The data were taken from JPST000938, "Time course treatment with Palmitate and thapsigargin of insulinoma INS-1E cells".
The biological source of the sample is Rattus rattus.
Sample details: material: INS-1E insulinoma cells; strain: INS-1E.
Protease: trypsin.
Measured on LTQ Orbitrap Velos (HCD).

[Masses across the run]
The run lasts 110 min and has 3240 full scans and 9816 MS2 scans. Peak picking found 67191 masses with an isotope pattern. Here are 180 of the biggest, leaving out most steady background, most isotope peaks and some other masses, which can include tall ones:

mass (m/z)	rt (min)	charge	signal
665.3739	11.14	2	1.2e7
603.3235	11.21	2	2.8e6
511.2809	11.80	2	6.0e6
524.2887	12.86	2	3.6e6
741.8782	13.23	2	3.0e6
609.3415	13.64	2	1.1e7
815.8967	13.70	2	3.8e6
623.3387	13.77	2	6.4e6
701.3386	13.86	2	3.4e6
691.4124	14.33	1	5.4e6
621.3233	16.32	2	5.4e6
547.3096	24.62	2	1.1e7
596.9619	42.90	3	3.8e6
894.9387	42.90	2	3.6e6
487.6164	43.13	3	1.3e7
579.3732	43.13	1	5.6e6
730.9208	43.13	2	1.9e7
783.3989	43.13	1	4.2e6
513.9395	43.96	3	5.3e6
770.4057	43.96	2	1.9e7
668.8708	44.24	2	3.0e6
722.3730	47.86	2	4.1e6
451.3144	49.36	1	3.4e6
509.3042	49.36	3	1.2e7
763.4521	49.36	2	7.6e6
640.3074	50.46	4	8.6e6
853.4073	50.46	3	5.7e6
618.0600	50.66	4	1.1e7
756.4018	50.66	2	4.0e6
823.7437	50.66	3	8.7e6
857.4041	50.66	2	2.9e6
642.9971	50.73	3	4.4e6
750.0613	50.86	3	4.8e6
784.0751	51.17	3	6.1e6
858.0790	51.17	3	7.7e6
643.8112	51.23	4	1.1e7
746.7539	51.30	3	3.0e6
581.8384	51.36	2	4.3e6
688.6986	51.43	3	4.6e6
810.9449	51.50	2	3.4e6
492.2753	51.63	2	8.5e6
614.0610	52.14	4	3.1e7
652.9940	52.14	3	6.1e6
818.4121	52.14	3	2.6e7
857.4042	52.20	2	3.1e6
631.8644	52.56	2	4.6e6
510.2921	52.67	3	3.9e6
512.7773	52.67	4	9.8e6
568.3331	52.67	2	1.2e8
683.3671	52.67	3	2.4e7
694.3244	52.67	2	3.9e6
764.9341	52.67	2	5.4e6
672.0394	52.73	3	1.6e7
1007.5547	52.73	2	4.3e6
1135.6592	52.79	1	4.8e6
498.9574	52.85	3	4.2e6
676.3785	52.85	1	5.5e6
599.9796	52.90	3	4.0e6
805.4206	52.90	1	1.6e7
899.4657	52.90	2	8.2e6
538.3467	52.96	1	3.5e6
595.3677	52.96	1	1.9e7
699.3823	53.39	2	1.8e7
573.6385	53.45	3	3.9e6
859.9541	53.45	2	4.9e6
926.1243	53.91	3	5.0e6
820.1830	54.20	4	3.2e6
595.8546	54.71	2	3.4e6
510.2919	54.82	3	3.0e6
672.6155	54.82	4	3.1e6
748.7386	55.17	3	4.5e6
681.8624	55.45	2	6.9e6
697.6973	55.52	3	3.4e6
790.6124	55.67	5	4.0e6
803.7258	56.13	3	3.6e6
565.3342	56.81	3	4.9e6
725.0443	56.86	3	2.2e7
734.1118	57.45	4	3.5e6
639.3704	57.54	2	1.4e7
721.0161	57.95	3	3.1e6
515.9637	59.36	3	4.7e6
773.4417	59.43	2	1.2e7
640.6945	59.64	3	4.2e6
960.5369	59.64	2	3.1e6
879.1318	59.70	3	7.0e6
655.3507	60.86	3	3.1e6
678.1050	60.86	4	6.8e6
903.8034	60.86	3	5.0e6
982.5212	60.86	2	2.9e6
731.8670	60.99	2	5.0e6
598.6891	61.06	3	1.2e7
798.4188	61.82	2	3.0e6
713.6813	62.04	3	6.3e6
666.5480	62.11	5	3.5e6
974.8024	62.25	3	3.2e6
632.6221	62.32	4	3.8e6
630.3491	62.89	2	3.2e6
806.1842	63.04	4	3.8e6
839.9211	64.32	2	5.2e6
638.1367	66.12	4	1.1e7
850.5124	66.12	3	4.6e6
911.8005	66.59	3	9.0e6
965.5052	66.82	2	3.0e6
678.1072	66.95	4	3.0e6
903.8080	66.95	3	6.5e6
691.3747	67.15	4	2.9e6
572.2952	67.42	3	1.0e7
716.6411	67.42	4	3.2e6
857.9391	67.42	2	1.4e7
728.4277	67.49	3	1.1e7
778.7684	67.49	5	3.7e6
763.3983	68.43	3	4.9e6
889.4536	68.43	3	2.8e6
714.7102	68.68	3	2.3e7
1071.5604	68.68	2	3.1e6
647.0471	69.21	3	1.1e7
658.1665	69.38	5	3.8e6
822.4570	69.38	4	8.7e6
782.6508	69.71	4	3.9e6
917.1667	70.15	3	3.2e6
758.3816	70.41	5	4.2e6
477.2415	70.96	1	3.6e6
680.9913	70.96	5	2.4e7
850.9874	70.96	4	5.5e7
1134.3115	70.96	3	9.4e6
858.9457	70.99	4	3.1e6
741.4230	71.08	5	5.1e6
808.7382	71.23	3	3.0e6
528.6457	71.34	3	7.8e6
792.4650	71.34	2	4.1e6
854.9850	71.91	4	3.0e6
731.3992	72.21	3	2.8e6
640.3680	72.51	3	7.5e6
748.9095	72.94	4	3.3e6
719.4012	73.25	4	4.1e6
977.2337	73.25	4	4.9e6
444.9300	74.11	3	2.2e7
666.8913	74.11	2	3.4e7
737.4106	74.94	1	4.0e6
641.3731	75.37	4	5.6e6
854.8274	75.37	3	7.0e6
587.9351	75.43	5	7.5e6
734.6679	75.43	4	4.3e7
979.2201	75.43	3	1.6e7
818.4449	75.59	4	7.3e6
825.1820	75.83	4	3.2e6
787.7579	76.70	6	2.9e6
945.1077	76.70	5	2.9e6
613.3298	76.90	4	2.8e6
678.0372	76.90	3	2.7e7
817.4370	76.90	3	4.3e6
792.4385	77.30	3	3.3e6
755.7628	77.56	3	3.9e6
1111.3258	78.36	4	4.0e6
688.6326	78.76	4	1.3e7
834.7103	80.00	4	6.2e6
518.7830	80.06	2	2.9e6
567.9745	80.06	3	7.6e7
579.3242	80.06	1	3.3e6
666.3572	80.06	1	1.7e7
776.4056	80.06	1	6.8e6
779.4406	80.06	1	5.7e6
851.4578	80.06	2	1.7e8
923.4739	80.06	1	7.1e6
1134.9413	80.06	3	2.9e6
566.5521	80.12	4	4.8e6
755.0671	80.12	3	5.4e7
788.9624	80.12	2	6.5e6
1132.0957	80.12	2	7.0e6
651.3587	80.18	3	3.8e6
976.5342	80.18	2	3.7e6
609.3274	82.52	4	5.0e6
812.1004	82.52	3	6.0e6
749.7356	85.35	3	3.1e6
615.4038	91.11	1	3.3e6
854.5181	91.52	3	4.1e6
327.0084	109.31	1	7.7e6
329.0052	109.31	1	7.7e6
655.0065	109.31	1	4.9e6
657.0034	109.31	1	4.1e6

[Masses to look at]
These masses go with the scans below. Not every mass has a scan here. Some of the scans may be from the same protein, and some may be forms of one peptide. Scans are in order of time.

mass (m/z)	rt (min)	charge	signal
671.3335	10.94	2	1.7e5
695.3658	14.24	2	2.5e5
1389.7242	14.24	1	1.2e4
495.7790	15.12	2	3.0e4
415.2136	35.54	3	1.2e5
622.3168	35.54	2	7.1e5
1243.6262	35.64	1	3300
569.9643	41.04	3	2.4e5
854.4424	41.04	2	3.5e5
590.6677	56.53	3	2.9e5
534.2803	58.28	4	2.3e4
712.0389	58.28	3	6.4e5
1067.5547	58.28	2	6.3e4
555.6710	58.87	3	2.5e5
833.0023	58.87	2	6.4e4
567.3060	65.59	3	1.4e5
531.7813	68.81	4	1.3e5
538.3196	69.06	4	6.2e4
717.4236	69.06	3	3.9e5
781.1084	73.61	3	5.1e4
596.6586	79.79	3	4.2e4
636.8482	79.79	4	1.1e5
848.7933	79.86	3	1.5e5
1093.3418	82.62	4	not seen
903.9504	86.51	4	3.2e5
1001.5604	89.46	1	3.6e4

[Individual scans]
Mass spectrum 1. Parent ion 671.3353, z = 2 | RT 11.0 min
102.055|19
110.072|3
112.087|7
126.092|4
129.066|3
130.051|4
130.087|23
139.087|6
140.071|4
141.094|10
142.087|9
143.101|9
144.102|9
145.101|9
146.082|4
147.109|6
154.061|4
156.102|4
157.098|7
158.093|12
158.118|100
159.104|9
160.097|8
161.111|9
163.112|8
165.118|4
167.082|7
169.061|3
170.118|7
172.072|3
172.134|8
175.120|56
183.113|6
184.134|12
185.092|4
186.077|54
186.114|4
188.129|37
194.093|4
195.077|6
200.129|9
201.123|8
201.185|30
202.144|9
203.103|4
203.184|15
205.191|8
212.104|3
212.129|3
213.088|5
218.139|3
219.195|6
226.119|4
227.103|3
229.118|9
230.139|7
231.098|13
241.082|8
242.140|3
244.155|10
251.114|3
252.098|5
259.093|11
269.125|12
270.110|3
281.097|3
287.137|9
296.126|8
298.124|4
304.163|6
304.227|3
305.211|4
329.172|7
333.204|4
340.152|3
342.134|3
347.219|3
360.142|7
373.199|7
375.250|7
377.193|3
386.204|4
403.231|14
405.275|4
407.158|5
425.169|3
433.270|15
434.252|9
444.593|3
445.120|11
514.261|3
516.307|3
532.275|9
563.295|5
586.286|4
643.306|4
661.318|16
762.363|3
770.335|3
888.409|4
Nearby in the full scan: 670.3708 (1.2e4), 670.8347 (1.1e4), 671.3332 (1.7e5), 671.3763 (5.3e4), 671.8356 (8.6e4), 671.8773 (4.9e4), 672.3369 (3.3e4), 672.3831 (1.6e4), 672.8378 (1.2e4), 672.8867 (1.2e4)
Matches:
  [+304.2054]-QM[+15.9949]TEEVER	near certain, 99%
Assigned peaks:
m/z 102.055: imm(E)
m/z 112.087: imm(R-NH3)
m/z 158.093: y1-NH3
m/z 175.120: y1
m/z 287.137: y2-NH3
m/z 304.163: y2
m/z 305.211: cleaved tag
m/z 386.204: y3-NH3
m/z 403.231: y3
m/z 405.275: a1
m/z 433.270: b1
m/z 514.261: y4-H2O
m/z 516.307: b2-CH4SO
m/z 532.275: y4
m/z 643.306: y5-H2O
m/z 661.318: y5
m/z 762.363: y6

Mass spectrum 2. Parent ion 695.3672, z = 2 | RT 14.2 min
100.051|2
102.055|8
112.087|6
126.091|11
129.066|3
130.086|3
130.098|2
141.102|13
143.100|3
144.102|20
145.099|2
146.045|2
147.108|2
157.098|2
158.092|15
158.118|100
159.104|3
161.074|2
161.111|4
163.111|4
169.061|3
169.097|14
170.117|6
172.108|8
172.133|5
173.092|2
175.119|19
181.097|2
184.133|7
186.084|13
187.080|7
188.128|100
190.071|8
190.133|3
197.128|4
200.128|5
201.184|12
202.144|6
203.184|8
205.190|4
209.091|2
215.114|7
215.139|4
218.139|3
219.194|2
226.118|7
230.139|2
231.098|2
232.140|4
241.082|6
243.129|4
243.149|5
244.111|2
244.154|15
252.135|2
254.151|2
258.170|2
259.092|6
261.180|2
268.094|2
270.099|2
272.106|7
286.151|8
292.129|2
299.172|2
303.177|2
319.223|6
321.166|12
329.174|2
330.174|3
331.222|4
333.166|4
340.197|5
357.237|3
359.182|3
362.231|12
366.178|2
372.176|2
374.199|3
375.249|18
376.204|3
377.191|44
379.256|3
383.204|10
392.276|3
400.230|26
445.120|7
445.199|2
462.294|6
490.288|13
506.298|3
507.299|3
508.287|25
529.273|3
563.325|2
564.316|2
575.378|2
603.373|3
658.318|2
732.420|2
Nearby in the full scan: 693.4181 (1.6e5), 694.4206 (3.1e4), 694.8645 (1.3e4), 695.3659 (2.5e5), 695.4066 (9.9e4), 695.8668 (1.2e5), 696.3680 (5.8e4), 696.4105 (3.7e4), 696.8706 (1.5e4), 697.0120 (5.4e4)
Matches:
  [+304.2054]-GQLEEEPAGR	near certain, 99%
Assigned peaks:
m/z 102.055: imm(E)
m/z 112.087: imm(R-NH3)
m/z 158.092: y1-NH3
m/z 175.119: y1
m/z 215.114: y2-NH3
m/z 232.140: y2
m/z 286.151: y3-NH3
m/z 303.177: y3
m/z 362.231: b1
m/z 383.204: y4-NH3
m/z 400.230: y4
m/z 462.294: a2
m/z 490.288: b2
m/z 529.273: y5
m/z 575.378: a3
m/z 603.373: b3
m/z 658.318: y6
m/z 732.420: b4

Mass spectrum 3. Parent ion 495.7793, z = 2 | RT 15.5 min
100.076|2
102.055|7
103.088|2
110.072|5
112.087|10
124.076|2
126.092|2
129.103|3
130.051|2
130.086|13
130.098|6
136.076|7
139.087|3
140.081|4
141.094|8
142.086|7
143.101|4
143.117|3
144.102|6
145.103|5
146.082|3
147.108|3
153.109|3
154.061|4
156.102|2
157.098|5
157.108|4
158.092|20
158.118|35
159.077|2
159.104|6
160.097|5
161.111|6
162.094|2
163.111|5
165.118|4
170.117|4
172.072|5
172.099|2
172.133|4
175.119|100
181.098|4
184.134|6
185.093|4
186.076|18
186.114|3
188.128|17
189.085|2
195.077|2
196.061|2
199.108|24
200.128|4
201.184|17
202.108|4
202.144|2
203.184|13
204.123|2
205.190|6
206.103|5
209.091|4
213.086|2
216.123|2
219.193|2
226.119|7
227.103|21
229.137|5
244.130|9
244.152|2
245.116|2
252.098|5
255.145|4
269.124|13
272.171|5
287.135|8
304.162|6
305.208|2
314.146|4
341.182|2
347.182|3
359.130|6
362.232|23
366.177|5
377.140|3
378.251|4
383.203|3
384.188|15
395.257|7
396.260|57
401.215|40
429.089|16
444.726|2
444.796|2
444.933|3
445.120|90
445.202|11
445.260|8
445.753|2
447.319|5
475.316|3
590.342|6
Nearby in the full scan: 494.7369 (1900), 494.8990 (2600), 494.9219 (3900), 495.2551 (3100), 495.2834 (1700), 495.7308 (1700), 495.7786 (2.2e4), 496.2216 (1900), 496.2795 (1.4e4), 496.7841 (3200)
Matches: unidentified

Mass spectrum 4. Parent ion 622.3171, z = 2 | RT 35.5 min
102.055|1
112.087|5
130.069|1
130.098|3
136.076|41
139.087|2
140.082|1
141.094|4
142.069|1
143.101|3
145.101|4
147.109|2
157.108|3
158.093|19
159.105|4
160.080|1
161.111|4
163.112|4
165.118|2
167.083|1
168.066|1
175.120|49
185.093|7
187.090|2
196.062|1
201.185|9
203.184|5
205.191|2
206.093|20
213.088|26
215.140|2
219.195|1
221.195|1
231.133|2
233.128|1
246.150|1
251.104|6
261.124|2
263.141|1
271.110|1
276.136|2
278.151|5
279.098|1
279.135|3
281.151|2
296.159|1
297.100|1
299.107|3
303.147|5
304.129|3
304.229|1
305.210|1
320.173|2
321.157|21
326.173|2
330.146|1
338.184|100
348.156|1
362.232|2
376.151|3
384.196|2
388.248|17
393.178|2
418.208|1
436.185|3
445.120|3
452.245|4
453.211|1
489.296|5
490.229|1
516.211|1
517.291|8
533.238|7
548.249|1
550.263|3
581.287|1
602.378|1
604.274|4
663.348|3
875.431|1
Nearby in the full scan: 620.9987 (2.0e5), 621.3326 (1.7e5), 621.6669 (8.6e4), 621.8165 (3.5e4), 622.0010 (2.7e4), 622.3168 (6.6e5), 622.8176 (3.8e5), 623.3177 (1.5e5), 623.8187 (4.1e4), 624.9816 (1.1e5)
Matches:
  [+304.2054]-M[+15.9949]ELPDYR	near certain, 99%
Assigned peaks:
m/z 102.055: imm(E)
m/z 112.087: imm(R-NH3)
m/z 136.076: imm(Y)
m/z 157.108: y1-H2O
m/z 158.093: y1-NH3
m/z 175.120: y1
m/z 185.093: internal PD-CO
m/z 213.088: internal PD
m/z 251.104: internal DY-CO
m/z 279.098: internal DY
m/z 305.210: cleaved tag
m/z 320.173: y2-H2O
m/z 321.157: y2-NH3
m/z 326.173: internal LPD
m/z 338.184: y2
m/z 376.151: internal PDY
m/z 436.185: y3-NH3
m/z 452.245: b1
m/z 453.211: y3
m/z 517.291: b2-CH4SO
m/z 533.238: y4-NH3
m/z 550.263: y4
m/z 581.287: b2
m/z 663.348: y5

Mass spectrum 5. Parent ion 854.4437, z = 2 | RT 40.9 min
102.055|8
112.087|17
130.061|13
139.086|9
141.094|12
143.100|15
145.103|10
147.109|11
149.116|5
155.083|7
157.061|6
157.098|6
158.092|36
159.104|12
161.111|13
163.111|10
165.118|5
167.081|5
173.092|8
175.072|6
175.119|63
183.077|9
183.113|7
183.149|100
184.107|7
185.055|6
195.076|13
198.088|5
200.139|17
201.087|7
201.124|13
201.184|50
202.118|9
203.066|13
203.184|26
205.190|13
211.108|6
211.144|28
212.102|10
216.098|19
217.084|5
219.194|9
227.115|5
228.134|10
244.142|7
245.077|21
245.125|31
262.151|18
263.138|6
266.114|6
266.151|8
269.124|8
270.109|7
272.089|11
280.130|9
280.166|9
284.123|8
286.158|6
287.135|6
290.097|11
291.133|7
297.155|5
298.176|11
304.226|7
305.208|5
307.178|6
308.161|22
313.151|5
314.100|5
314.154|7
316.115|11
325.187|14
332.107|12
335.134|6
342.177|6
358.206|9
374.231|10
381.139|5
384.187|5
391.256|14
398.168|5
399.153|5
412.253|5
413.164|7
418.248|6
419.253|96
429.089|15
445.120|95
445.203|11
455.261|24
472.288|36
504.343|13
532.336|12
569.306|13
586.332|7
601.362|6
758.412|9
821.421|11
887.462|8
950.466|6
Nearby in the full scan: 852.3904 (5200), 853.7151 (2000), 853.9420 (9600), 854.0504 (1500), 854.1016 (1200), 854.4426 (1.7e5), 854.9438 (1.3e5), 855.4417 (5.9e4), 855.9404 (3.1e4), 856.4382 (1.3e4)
Matches:
  [+304.2054]-NLSSDEATNPISR	near certain, 99%
Assigned peaks:
m/z 102.055: imm(E)
m/z 112.087: imm(R-NH3)
m/z 158.092: y1-NH3
m/z 175.119: y1
m/z 244.142: y2-H2O
m/z 245.125: y2-NH3
m/z 262.151: y2
m/z 269.124: internal ATN-H2O
m/z 272.089: internal SSD-H2O
m/z 280.166: internal PIS-H2O
m/z 287.135: internal ATN
m/z 290.097: internal SSD
m/z 298.176: internal PIS
m/z 305.208: cleaved tag
m/z 313.151: internal TNP
m/z 314.100: internal SDE-H2O
m/z 316.115: internal DEA
m/z 325.187: internal NPI
m/z 332.107: internal SDE
m/z 358.206: y3-NH3
m/z 384.187: internal ATNP
m/z 391.256: a1
m/z 419.253: b1
m/z 455.261: y4-NH3
m/z 472.288: y4
m/z 504.343: a2
m/z 532.336: b2
m/z 569.306: y5-NH3
m/z 586.332: y5
m/z 601.362: b3-H2O
m/z 758.412: y7
m/z 821.421: b5
m/z 887.462: y8
m/z 950.466: b6

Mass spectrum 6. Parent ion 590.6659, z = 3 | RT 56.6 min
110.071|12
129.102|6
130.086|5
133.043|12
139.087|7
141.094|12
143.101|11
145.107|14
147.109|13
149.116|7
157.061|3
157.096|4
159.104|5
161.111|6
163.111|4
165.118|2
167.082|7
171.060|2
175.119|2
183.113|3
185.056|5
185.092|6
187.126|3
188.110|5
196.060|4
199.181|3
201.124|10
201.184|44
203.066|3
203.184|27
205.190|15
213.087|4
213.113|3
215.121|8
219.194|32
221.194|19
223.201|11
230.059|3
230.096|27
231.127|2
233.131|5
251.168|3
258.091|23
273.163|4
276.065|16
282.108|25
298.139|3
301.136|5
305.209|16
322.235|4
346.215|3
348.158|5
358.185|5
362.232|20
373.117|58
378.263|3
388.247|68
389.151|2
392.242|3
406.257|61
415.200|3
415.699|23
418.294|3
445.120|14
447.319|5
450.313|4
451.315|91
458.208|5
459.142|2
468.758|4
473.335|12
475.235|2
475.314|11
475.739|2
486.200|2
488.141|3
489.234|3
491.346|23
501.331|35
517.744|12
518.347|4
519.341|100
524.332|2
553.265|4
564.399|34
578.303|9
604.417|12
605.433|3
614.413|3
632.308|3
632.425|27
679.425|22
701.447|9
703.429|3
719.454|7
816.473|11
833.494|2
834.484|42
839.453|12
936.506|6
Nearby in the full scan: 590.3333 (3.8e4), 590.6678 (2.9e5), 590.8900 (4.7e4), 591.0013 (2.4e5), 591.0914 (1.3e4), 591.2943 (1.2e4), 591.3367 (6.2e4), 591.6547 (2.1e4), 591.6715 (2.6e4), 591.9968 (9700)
Matches:
  [+304.2054]-TLISDPC[+57.0215]DIK[+304.2054]	near certain, 99%
Assigned peaks:
m/z 133.043: imm(C(cam))
m/z 183.113: internal IS-H2O
m/z 185.056: internal SD-H2O
m/z 185.092: internal DP-CO
m/z 201.124: internal IS
m/z 203.066: internal SD
m/z 213.087: internal DP
m/z 230.096: internal PC[+57.0215]-CO
m/z 258.091: internal PC[+57.0215]
m/z 276.065: internal C[+57.0215]D
m/z 305.209: cleaved tag
m/z 373.117: internal DPC[+57.0215]
m/z 378.263: a1
m/z 389.151: internal C[+57.0215]DI
m/z 406.257: b1
m/z 451.315: y1
m/z 468.758: y5++
m/z 486.200: internal PC[+57.0215]DI
m/z 488.141: internal DPC[+57.0215]D
m/z 491.346: a2
m/z 501.331: b2-H2O
m/z 519.341: b2
m/z 564.399: y2
m/z 614.413: b3-H2O
m/z 632.425: b3
m/z 679.425: y3
m/z 701.447: b4-H2O
m/z 719.454: b4
m/z 816.473: b5-H2O
m/z 834.484: b5
m/z 839.453: y4
m/z 936.506: y5

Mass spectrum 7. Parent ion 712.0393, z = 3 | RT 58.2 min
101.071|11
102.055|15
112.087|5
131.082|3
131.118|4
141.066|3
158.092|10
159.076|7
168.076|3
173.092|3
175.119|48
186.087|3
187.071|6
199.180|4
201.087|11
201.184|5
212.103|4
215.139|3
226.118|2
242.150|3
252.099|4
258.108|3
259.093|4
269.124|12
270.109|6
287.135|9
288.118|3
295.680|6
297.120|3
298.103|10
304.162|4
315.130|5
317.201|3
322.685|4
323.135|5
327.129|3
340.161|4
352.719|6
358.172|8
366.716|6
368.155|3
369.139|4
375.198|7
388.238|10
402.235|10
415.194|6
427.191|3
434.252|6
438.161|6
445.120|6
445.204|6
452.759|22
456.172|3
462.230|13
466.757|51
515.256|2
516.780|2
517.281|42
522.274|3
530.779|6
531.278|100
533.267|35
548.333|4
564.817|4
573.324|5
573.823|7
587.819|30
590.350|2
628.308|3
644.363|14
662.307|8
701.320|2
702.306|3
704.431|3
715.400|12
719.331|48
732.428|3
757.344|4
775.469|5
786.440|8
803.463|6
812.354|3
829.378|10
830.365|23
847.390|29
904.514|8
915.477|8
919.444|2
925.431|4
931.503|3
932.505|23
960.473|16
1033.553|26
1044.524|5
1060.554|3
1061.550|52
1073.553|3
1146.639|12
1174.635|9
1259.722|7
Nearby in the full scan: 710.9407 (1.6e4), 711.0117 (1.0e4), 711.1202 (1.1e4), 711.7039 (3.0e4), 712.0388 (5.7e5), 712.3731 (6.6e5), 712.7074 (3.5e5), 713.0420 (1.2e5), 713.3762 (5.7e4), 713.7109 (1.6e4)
Matches:
  [+304.2054]-ERAAAEELLQGEASAER	near certain, 99%
Assigned peaks:
m/z 101.071: imm(Q)
m/z 102.055: imm(E)
m/z 112.087: imm(R-NH3)
m/z 131.082: internal AS-CO
m/z 141.066: internal AS-H2O
m/z 158.092: y1-NH3
m/z 159.076: internal AS
m/z 173.092: internal AE-CO
m/z 175.119: y1
m/z 186.087: internal QG
m/z 187.071: internal GE
m/z 201.087: internal AE
m/z 242.150: internal LQ
m/z 258.108: internal GEA
m/z 259.093: internal EE
m/z 270.109: internal EAS-H2O
m/z 287.135: y2-NH3
m/z 288.118: internal EAS
m/z 295.680: b2++
m/z 297.120: internal QGE-H2O
m/z 304.162: y2
m/z 315.130: internal QGE
m/z 322.685: b3-NH3++
m/z 358.172: y3-NH3
m/z 366.716: b4++
m/z 375.198: y3
m/z 402.235: b5++
m/z 415.194: y8-H2O++
m/z 434.252: b1
m/z 445.204: y4-NH3
m/z 462.230: y4
m/z 466.757: b6++
m/z 515.256: y5-H2O
m/z 522.274: b7-H2O++
m/z 531.278: b7++
m/z 533.267: y5
m/z 573.324: b2-NH3
m/z 587.819: b8++
m/z 590.350: b2
m/z 644.363: b9++
m/z 662.307: y6
m/z 701.320: y7-H2O
m/z 702.306: y7-NH3
m/z 704.431: a4
m/z 715.400: b4-NH3
m/z 719.331: y7
m/z 732.428: b4
m/z 775.469: a5
m/z 786.440: b5-NH3
m/z 803.463: b5
m/z 829.378: y8-H2O
m/z 830.365: y8-NH3
m/z 847.390: y8
m/z 904.514: a6
m/z 915.477: b6-NH3
m/z 932.505: b6
m/z 960.473: y9
m/z 1033.553: a7
m/z 1044.524: b7-NH3
m/z 1061.550: b7
m/z 1073.553: y10
m/z 1146.639: a8
m/z 1174.635: b8

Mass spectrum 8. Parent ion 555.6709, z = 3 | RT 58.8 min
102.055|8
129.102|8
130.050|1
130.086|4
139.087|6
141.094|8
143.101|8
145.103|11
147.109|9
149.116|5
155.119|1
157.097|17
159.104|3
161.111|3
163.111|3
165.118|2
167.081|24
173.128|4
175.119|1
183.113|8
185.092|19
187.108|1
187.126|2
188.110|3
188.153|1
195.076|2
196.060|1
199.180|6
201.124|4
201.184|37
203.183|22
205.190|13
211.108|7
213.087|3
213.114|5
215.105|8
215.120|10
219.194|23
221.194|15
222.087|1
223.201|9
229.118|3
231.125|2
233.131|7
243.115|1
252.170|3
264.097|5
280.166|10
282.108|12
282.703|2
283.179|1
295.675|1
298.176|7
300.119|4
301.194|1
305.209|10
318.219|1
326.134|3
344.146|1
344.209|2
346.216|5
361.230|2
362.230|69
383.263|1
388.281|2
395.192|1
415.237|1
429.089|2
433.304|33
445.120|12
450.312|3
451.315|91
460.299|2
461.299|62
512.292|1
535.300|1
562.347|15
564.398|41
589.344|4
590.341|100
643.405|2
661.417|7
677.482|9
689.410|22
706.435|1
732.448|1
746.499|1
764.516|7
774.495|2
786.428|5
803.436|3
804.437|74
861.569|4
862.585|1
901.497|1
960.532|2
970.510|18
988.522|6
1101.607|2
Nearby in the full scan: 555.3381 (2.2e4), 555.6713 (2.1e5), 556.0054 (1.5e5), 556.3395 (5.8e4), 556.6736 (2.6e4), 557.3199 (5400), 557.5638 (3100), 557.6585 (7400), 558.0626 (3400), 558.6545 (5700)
Matches:
  [+304.2054]-GVEVDPSLIK[+304.2054]	near certain, 99%
Assigned peaks:
m/z 102.055: imm(E)
m/z 157.097: internal PS-CO
m/z 167.081: internal PS-H2O
m/z 173.128: internal SL-CO
m/z 183.113: internal SL-H2O
m/z 185.092: internal PS
m/z 187.108: internal VD-CO
m/z 201.124: internal SL
m/z 211.108: internal VE-H2O
m/z 213.087: internal DP
m/z 215.105: internal VD
m/z 229.118: internal VE
m/z 280.166: internal PSL-H2O
m/z 282.108: internal DPS-H2O
m/z 282.703: y2++
m/z 298.176: internal PSL
m/z 300.119: internal DPS
m/z 305.209: cleaved tag
m/z 326.134: internal EVD-H2O
m/z 344.146: internal EVD
m/z 362.230: b1
m/z 433.304: a2
m/z 451.315: y1
m/z 461.299: b2
m/z 562.347: a3
m/z 564.398: y2
m/z 590.341: b3
m/z 661.417: a4
m/z 677.482: y3
m/z 689.410: b4
m/z 746.499: y4-H2O
m/z 764.516: y4
m/z 786.428: b5-H2O
m/z 804.437: b5
m/z 861.569: y5
m/z 862.585: y5 isotope
m/z 901.497: b6
m/z 960.532: a7
m/z 970.510: b7-H2O
m/z 988.522: b7
m/z 1101.607: b8

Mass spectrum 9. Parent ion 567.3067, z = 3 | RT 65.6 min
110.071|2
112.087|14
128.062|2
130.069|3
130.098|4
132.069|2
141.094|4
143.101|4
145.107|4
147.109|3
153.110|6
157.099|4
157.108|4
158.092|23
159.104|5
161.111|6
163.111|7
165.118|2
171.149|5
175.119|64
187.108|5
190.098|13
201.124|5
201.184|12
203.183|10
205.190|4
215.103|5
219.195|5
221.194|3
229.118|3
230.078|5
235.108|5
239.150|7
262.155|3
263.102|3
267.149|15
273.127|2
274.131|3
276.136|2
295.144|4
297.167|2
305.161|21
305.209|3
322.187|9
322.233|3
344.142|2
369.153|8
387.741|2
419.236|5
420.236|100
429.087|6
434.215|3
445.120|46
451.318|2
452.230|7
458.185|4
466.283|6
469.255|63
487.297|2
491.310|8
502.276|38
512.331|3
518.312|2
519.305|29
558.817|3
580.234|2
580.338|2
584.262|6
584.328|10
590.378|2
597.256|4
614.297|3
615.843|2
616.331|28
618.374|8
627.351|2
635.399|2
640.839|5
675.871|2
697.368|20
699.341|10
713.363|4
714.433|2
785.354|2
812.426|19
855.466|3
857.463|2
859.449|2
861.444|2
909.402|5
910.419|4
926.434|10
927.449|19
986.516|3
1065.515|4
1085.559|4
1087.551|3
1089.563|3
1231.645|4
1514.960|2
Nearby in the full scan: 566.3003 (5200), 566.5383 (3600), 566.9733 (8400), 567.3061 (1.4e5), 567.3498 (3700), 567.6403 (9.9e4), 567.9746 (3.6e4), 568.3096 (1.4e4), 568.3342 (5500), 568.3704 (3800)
Matches: unknown

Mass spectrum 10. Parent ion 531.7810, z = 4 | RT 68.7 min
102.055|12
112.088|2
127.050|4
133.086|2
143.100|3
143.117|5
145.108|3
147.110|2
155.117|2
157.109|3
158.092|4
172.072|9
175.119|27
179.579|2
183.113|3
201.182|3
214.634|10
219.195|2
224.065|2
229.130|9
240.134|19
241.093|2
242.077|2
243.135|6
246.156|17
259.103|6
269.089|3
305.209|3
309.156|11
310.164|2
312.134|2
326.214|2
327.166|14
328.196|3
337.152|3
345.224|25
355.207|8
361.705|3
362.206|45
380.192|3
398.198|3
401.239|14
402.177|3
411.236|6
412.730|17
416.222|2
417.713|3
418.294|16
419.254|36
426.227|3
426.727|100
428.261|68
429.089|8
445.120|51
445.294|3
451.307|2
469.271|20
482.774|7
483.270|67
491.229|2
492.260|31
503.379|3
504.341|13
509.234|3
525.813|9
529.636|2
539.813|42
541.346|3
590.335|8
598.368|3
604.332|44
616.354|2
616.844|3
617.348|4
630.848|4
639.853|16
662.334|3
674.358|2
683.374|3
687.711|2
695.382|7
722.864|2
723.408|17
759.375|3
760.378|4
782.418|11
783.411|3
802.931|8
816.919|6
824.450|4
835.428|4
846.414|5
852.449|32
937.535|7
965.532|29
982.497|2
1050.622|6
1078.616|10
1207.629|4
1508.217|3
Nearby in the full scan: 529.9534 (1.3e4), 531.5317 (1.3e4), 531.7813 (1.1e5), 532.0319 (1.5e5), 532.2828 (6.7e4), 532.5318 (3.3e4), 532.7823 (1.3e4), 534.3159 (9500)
Matches:
  [+304.2054]-RFDEILEASD[-18.0106]GIM[+15.9949]VAR	likely, 70%
  [+304.2054]-RFDEILEAS[-18.0106]DGIM[+15.9949]VAR	long shot, 15%
  other	long shot, 15%
Assigned peaks for the leading candidate:
m/z 102.055: imm(E)
m/z 112.088: imm(R-NH3)
m/z 157.109: y1-H2O
m/z 158.092: y1-NH3
m/z 175.119: y1
m/z 224.065: internal SD[-18.0106]G-H2O
m/z 229.130: y2-NH3
m/z 242.077: internal SD[-18.0106]G
m/z 243.135: internal EI
m/z 246.156: y2
m/z 305.209: cleaved tag
m/z 328.196: y3-NH3
m/z 345.224: y3
m/z 362.206: b3++
m/z 380.192: y7++
m/z 426.727: b4++
m/z 428.261: y4-CH4SO
m/z 483.270: b5++
m/z 492.260: y4
m/z 539.813: b6++
m/z 541.346: y5-CH4SO
m/z 598.368: y6-CH4SO
m/z 604.332: b7++
m/z 630.848: b8-H2O++
m/z 639.853: b8++
m/z 674.358: b9-H2O++
m/z 683.374: b9++
m/z 695.382: y7-CH4SO
m/z 722.864: b10-H2O++
m/z 723.408: b3
m/z 759.375: y7
m/z 760.378: b11++
m/z 782.418: y8-CH4SO
m/z 783.411: y8-CH4SO isotope
m/z 816.919: b12++
m/z 824.450: a4
m/z 835.428: b4-NH3
m/z 846.414: y8
m/z 852.449: b4
m/z 937.535: a5
m/z 965.532: b5
m/z 982.497: y10-CH4SO
m/z 1050.622: a6
m/z 1078.616: b6

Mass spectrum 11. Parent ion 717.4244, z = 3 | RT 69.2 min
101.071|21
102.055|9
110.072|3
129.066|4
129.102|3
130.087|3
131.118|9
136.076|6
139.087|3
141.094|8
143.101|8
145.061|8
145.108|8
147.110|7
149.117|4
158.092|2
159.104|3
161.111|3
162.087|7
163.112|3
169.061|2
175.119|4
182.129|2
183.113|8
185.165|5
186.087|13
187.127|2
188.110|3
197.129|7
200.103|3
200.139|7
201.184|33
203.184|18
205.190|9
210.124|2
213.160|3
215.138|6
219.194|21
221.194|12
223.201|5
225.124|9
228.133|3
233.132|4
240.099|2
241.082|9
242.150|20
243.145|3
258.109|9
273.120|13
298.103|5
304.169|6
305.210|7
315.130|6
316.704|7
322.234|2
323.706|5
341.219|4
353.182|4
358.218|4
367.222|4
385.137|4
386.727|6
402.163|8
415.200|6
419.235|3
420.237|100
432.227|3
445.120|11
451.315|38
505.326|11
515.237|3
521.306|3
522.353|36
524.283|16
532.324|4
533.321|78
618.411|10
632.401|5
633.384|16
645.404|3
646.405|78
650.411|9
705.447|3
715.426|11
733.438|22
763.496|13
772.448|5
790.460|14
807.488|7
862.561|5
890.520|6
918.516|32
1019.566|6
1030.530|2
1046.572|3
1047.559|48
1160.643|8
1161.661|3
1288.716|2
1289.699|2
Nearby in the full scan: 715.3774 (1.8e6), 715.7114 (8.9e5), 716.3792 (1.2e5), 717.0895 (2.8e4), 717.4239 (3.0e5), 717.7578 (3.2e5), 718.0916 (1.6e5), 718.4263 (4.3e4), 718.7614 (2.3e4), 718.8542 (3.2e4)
Matches:
  [+304.2054]-DIISGQELQVLQAK[+304.2054]	near certain, 99%
Assigned peaks:
m/z 101.071: imm(Q)
m/z 102.055: imm(E)
m/z 145.061: internal SG
m/z 158.092: internal GQ-CO
m/z 185.165: internal VL-CO
m/z 186.087: internal GQ
m/z 200.103: internal QA
m/z 200.139: internal QV-CO
m/z 213.160: internal VL
m/z 228.133: internal QV
m/z 240.099: internal QE-H2O
m/z 242.150: internal LQ
m/z 258.109: internal QE
m/z 273.120: internal SGQ
m/z 305.210: cleaved tag
m/z 315.130: internal GQE
m/z 341.219: internal LQV
m/z 402.163: internal SGQE
m/z 420.237: b1
m/z 451.315: y1
m/z 505.326: a2
m/z 522.353: y2
m/z 533.321: b2
m/z 618.411: a3
m/z 632.401: y3-H2O
m/z 633.384: y3-NH3
m/z 646.405: b3
m/z 650.411: y3
m/z 705.447: a4
m/z 715.426: b4-H2O
m/z 733.438: b4
m/z 763.496: y4
m/z 772.448: b5-H2O
m/z 790.460: b5
m/z 862.561: y5
m/z 890.520: a6
m/z 918.516: b6
m/z 1019.566: a7
m/z 1030.530: b7-NH3
m/z 1047.559: b7
m/z 1160.643: b8
m/z 1161.661: b8 isotope

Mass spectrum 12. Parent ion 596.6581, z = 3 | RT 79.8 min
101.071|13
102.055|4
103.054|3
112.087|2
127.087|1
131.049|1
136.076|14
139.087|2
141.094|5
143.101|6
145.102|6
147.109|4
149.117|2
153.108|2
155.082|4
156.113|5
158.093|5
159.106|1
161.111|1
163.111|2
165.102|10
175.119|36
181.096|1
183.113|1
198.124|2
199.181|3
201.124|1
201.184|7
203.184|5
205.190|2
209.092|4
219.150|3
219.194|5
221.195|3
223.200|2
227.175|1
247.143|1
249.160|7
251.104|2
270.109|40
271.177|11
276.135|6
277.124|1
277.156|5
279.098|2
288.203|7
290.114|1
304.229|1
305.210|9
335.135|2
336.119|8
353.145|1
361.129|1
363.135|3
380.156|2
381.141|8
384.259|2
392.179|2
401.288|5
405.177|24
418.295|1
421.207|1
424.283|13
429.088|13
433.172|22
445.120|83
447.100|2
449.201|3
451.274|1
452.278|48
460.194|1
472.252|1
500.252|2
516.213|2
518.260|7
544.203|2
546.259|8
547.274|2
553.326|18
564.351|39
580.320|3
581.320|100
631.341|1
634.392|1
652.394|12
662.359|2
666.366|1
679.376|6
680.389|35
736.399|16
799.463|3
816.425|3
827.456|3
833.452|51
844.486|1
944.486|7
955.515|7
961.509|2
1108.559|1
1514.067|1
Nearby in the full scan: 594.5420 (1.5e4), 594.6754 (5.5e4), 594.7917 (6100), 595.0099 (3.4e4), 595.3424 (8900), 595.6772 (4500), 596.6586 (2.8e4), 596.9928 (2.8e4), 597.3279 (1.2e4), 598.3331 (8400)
Matches:
  [+304.2054]-FEVFQPGDYIIR	near certain, 99%
Assigned peaks:
m/z 101.071: imm(Q)
m/z 102.055: imm(E)
m/z 112.087: imm(R-NH3)
m/z 127.087: internal PG-CO
m/z 136.076: imm(Y)
m/z 155.082: internal PG
m/z 158.093: y1-NH3
m/z 175.119: y1
m/z 199.181: internal II-CO
m/z 219.150: internal VF-CO
m/z 227.175: internal II
m/z 247.143: internal VF
m/z 249.160: internal YI-CO
m/z 251.104: internal DY-CO
m/z 270.109: internal PGD
m/z 271.177: y2-NH3
m/z 276.135: internal FQ
m/z 277.156: internal YI
m/z 279.098: internal DY
m/z 288.203: y2
m/z 305.210: cleaved tag
m/z 336.119: internal GDY
m/z 384.259: y3-NH3
m/z 392.179: internal DYI
m/z 401.288: y3
m/z 424.283: a1
m/z 433.172: internal PGDY
m/z 449.201: internal GDYI
m/z 452.278: b1
m/z 472.252: y8-H2O++
m/z 546.259: internal PGDYI
m/z 553.326: a2
m/z 564.351: y4
m/z 581.320: b2
m/z 652.394: a3
m/z 679.376: y5
m/z 680.389: b3
m/z 736.399: y6
m/z 799.463: a4
m/z 816.425: y7-NH3
m/z 827.456: b4
m/z 833.452: y7
m/z 944.486: y8-NH3
m/z 955.515: b5
m/z 961.509: y8
m/z 1108.559: y9

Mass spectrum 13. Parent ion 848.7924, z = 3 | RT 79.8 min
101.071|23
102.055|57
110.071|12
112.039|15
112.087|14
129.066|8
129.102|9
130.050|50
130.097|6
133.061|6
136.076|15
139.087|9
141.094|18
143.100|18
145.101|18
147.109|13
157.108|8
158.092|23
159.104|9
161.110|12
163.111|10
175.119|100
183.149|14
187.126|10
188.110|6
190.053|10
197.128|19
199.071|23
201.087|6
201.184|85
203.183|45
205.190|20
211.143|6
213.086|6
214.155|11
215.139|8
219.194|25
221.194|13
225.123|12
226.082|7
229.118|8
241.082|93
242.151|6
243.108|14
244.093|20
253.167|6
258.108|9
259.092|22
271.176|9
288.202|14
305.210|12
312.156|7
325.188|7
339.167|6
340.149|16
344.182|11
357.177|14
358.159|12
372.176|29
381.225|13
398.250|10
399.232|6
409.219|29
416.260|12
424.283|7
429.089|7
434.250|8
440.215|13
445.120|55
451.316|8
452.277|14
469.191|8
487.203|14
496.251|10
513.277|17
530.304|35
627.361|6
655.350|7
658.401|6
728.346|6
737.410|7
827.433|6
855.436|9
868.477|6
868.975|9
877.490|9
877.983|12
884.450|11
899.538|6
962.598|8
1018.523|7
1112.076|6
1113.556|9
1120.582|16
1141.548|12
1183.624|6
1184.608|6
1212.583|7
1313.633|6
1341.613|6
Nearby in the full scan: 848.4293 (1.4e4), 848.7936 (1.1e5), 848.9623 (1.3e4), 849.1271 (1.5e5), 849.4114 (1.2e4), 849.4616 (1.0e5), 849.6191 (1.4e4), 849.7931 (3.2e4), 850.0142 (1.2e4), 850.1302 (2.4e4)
Matches:
  [+42.0106]-SELDQLRQEAEQLK[+304.2054]NQIR	near certain, 99%
Assigned peaks:
m/z 101.071: imm(Q)
m/z 102.055: a1
m/z 112.087: imm(R-NH3)
m/z 130.050: b1
m/z 157.108: y1-H2O
m/z 158.092: y1-NH3
m/z 175.119: y1
m/z 241.082: b2-H2O
m/z 259.092: b2
m/z 271.176: y2-NH3
m/z 288.202: y2
m/z 305.210: cleaved tag
m/z 340.149: internal ELD-H2O
m/z 344.182: a3
m/z 357.177: internal LDQ
m/z 358.159: internal ELD
m/z 372.176: b3
m/z 398.250: y3-H2O
m/z 399.232: y3-NH3
m/z 416.260: y3
m/z 469.191: b4-H2O
m/z 487.203: b4
m/z 513.277: y4-NH3
m/z 530.304: y4
m/z 728.346: b6
m/z 884.450: b7
m/z 962.598: y5
m/z 1113.556: a9
m/z 1120.582: b16-NH3++
m/z 1141.548: b9
m/z 1212.583: b10

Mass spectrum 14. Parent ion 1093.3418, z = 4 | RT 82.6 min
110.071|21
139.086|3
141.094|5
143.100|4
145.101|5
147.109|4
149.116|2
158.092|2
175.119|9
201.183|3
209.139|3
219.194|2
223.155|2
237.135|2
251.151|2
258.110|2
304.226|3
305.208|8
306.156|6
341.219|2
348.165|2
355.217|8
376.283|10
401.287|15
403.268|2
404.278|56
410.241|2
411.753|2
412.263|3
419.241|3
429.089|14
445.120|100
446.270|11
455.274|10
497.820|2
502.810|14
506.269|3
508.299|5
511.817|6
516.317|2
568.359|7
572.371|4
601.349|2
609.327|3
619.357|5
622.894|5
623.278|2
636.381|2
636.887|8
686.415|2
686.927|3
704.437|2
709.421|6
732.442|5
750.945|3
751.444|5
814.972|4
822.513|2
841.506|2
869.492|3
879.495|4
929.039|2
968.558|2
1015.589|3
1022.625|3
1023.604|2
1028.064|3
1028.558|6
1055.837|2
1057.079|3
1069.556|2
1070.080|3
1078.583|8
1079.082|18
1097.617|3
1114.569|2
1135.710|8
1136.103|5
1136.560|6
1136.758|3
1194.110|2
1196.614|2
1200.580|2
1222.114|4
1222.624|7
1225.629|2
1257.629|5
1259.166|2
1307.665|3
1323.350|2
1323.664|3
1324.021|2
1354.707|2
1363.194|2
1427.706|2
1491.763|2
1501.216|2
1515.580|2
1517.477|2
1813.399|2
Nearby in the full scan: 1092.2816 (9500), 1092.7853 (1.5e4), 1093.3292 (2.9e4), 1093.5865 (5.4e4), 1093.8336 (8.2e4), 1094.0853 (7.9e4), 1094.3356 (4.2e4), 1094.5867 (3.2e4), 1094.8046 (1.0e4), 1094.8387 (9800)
Matches:
  [+304.2054]-VPAHISLLHVEQEVAGDDTPALQSVLESDTIREDLLR	very likely, 90%
Assigned peaks:
m/z 110.071: imm(H)
m/z 158.092: y1-NH3
m/z 175.119: y1
m/z 209.139: internal HV-CO
m/z 223.155: internal HI-CO
m/z 237.135: internal HV
m/z 251.151: internal HI
m/z 258.110: internal EQ
m/z 305.208: cleaved tag
m/z 306.156: internal PAH
m/z 355.217: b4++
m/z 376.283: a1
m/z 401.287: y3
m/z 404.278: b1
m/z 410.241: internal PALQ
m/z 411.753: b5++
m/z 419.241: internal PAHI
m/z 446.270: b6-H2O++
m/z 455.274: b6++
m/z 502.810: b7-H2O++
m/z 506.269: internal PAHIS
m/z 508.299: y8++
m/z 511.817: b7++
m/z 516.317: y4
m/z 568.359: b8++
m/z 572.371: b3
m/z 609.327: y10++
m/z 619.357: internal PAHISL
m/z 636.887: b9++
m/z 686.415: b10++
m/z 686.927: b10++ isotope
m/z 709.421: b4
m/z 750.945: b11++
m/z 751.444: b11++ isotope
m/z 814.972: b12++
m/z 822.513: b5
m/z 879.495: b13++
m/z 929.039: b14++
m/z 1015.589: y8
m/z 1022.625: b7
m/z 1028.064: y18++
m/z 1028.558: y18++ isotope
m/z 1069.556: y19-H2O++
m/z 1070.080: y19-NH3++
m/z 1078.583: y19++
m/z 1079.082: y19++ isotope
m/z 1135.710: b8
m/z 1136.103: y20++
m/z 1222.114: y22++
m/z 1222.624: y22++ isotope
m/z 1257.629: y23++
m/z 1324.021: b34+++
m/z 1354.707: b23-NH3++

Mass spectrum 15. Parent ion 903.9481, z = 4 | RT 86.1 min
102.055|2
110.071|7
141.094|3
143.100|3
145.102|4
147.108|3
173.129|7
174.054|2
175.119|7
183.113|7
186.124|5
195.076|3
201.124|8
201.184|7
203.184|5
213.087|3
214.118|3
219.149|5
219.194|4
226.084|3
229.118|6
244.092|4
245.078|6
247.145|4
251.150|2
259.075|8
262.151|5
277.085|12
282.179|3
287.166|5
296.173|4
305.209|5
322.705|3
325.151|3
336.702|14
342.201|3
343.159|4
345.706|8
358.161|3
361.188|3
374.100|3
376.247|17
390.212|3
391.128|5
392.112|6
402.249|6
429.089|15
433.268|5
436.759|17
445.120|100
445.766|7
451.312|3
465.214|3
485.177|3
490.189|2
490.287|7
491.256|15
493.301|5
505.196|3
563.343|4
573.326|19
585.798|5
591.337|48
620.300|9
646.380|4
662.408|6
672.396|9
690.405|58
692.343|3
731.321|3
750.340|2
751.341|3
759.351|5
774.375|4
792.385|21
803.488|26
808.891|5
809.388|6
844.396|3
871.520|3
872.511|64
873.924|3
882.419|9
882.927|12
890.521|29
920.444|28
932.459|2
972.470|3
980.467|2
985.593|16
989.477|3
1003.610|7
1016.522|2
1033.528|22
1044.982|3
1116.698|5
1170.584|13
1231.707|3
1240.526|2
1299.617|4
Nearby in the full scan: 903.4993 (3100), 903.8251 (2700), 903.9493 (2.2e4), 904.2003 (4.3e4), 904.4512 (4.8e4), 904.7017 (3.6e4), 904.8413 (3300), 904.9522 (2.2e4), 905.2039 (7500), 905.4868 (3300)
Matches:
  [+304.2054]-AGGTVLSILDEM[+15.9949]ENVFVW[+31.9898]EHLQTAETQSR	very likely, 90%
Assigned peaks:
m/z 102.055: imm(E)
m/z 110.071: imm(H)
m/z 173.129: internal TV-CO
m/z 175.119: y1
m/z 183.113: internal TV-H2O
m/z 186.124: internal NV-CO
m/z 201.124: internal TV
m/z 214.118: internal NV
m/z 219.149: internal VF-CO
m/z 226.084: internal EN-H2O
m/z 229.118: internal LD
m/z 244.092: internal EN
m/z 245.078: internal DE
m/z 247.145: internal VF
m/z 251.150: internal HL
m/z 259.075: internal EM[+15.9949]-H2O
m/z 262.151: y2
m/z 277.085: internal EM[+15.9949]
m/z 305.209: cleaved tag
m/z 325.151: internal ENV-H2O
m/z 342.201: internal ILD
m/z 343.159: internal ENV
m/z 358.161: internal LDE
m/z 361.188: internal NVF
m/z 374.100: internal DEM[+15.9949]-H2O
m/z 376.247: b1
m/z 390.212: y3
m/z 391.128: internal M[+15.9949]EN
m/z 392.112: internal DEM[+15.9949]
m/z 433.268: b2
m/z 465.214: internal FVW[+31.9898]
m/z 485.177: internal W[+31.9898]EH
m/z 490.189: internal M[+15.9949]ENV
m/z 490.287: b3
m/z 491.256: y4
m/z 505.196: internal LDEM[+15.9949]
m/z 563.343: a4
m/z 573.326: b4-H2O
m/z 585.798: y10++
m/z 591.337: b4
m/z 620.300: y5
m/z 662.408: a5
m/z 672.396: b5-H2O
m/z 690.405: b5
m/z 750.340: y12-H2O++
m/z 759.351: y12++
m/z 774.375: y7-H2O
m/z 792.385: y7
m/z 803.488: b6
m/z 808.891: y13++
m/z 809.388: y13++ isotope
m/z 872.511: b7-H2O
m/z 873.924: y14-NH3++
m/z 882.419: y14++
m/z 882.927: y14++ isotope
m/z 890.521: b7
m/z 920.444: y8
m/z 980.467: y16-NH3++
m/z 985.593: b8-H2O
m/z 1003.610: b8
m/z 1033.528: y9
m/z 1044.982: y17-NH3++
m/z 1116.698: b9
m/z 1170.584: y10
m/z 1231.707: b10
m/z 1240.526: y20-NH3++
m/z 1299.617: y11

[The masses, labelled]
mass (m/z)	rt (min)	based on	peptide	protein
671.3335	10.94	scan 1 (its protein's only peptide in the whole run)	[+304.2054]-QM[+15.9949]TEEVER	Mfn2 (rests on one peptide)
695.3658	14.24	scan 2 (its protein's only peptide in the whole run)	[+304.2054]-GQLEEEPAGR	Zc3h11a (rests on one peptide)
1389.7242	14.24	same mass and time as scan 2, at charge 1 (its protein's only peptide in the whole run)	[+304.2054]-GQLEEEPAGR	Zc3h11a (rests on one peptide)
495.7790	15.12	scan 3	unassigned	-
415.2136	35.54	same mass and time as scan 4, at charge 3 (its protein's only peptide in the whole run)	[+304.2054]-M[+15.9949]ELPDYR	Ndufb3 (rests on one peptide)
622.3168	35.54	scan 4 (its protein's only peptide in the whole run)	[+304.2054]-M[+15.9949]ELPDYR	Ndufb3 (rests on one peptide)
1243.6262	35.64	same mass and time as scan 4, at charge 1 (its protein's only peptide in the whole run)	[+304.2054]-M[+15.9949]ELPDYR	Ndufb3 (rests on one peptide)
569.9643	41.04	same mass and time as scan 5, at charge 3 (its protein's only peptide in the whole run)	[+304.2054]-NLSSDEATNPISR	Nufip2 (rests on one peptide)
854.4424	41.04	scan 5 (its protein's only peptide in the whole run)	[+304.2054]-NLSSDEATNPISR	Nufip2 (rests on one peptide)
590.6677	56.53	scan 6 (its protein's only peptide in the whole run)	[+304.2054]-TLISDPC[+57.0215]DIK[+304.2054]	Prmt3 (rests on one peptide)
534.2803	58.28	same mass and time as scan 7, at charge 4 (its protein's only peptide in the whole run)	[+304.2054]-ERAAAEELLQGEASAER	Tbcc (rests on one peptide)
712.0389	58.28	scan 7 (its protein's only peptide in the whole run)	[+304.2054]-ERAAAEELLQGEASAER	Tbcc (rests on one peptide)
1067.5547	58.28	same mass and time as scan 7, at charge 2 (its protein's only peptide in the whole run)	[+304.2054]-ERAAAEELLQGEASAER	Tbcc (rests on one peptide)
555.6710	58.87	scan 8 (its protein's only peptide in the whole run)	[+304.2054]-GVEVDPSLIK[+304.2054]	Opa1 (rests on one peptide)
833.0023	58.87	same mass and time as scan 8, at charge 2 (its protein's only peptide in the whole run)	[+304.2054]-GVEVDPSLIK[+304.2054]	Opa1 (rests on one peptide)
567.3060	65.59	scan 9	unassigned	-
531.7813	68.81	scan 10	[+304.2054]-RFDEILEASD[-18.0106]GIM[+15.9949]VAR (site uncertain)	Pkm
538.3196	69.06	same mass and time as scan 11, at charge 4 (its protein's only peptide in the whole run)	[+304.2054]-DIISGQELQVLQAK[+304.2054]	Vars2 (rests on one peptide)
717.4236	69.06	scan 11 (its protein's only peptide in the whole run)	[+304.2054]-DIISGQELQVLQAK[+304.2054]	Vars2 (rests on one peptide)
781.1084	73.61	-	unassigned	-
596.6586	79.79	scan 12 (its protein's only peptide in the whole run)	[+304.2054]-FEVFQPGDYIIR	Hcn1 (or a close relative) (rests on one peptide)
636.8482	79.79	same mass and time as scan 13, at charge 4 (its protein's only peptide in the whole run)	[+42.0106]-SELDQLRQEAEQLK[+304.2054]NQIR	Gnb1 (rests on one peptide)
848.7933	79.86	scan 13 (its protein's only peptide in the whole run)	[+42.0106]-SELDQLRQEAEQLK[+304.2054]NQIR	Gnb1 (rests on one peptide)
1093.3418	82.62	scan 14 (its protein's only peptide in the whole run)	[+304.2054]-VPAHISLLHVEQEVAGDDTPALQSVLESDTIREDLLR	Abcf3 (rests on one peptide)
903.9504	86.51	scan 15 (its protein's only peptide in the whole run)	[+304.2054]-AGGTVLSILDEM[+15.9949]ENVFVW[+31.9898]EHLQTAETQSR	Mrc2 (rests on one peptide)
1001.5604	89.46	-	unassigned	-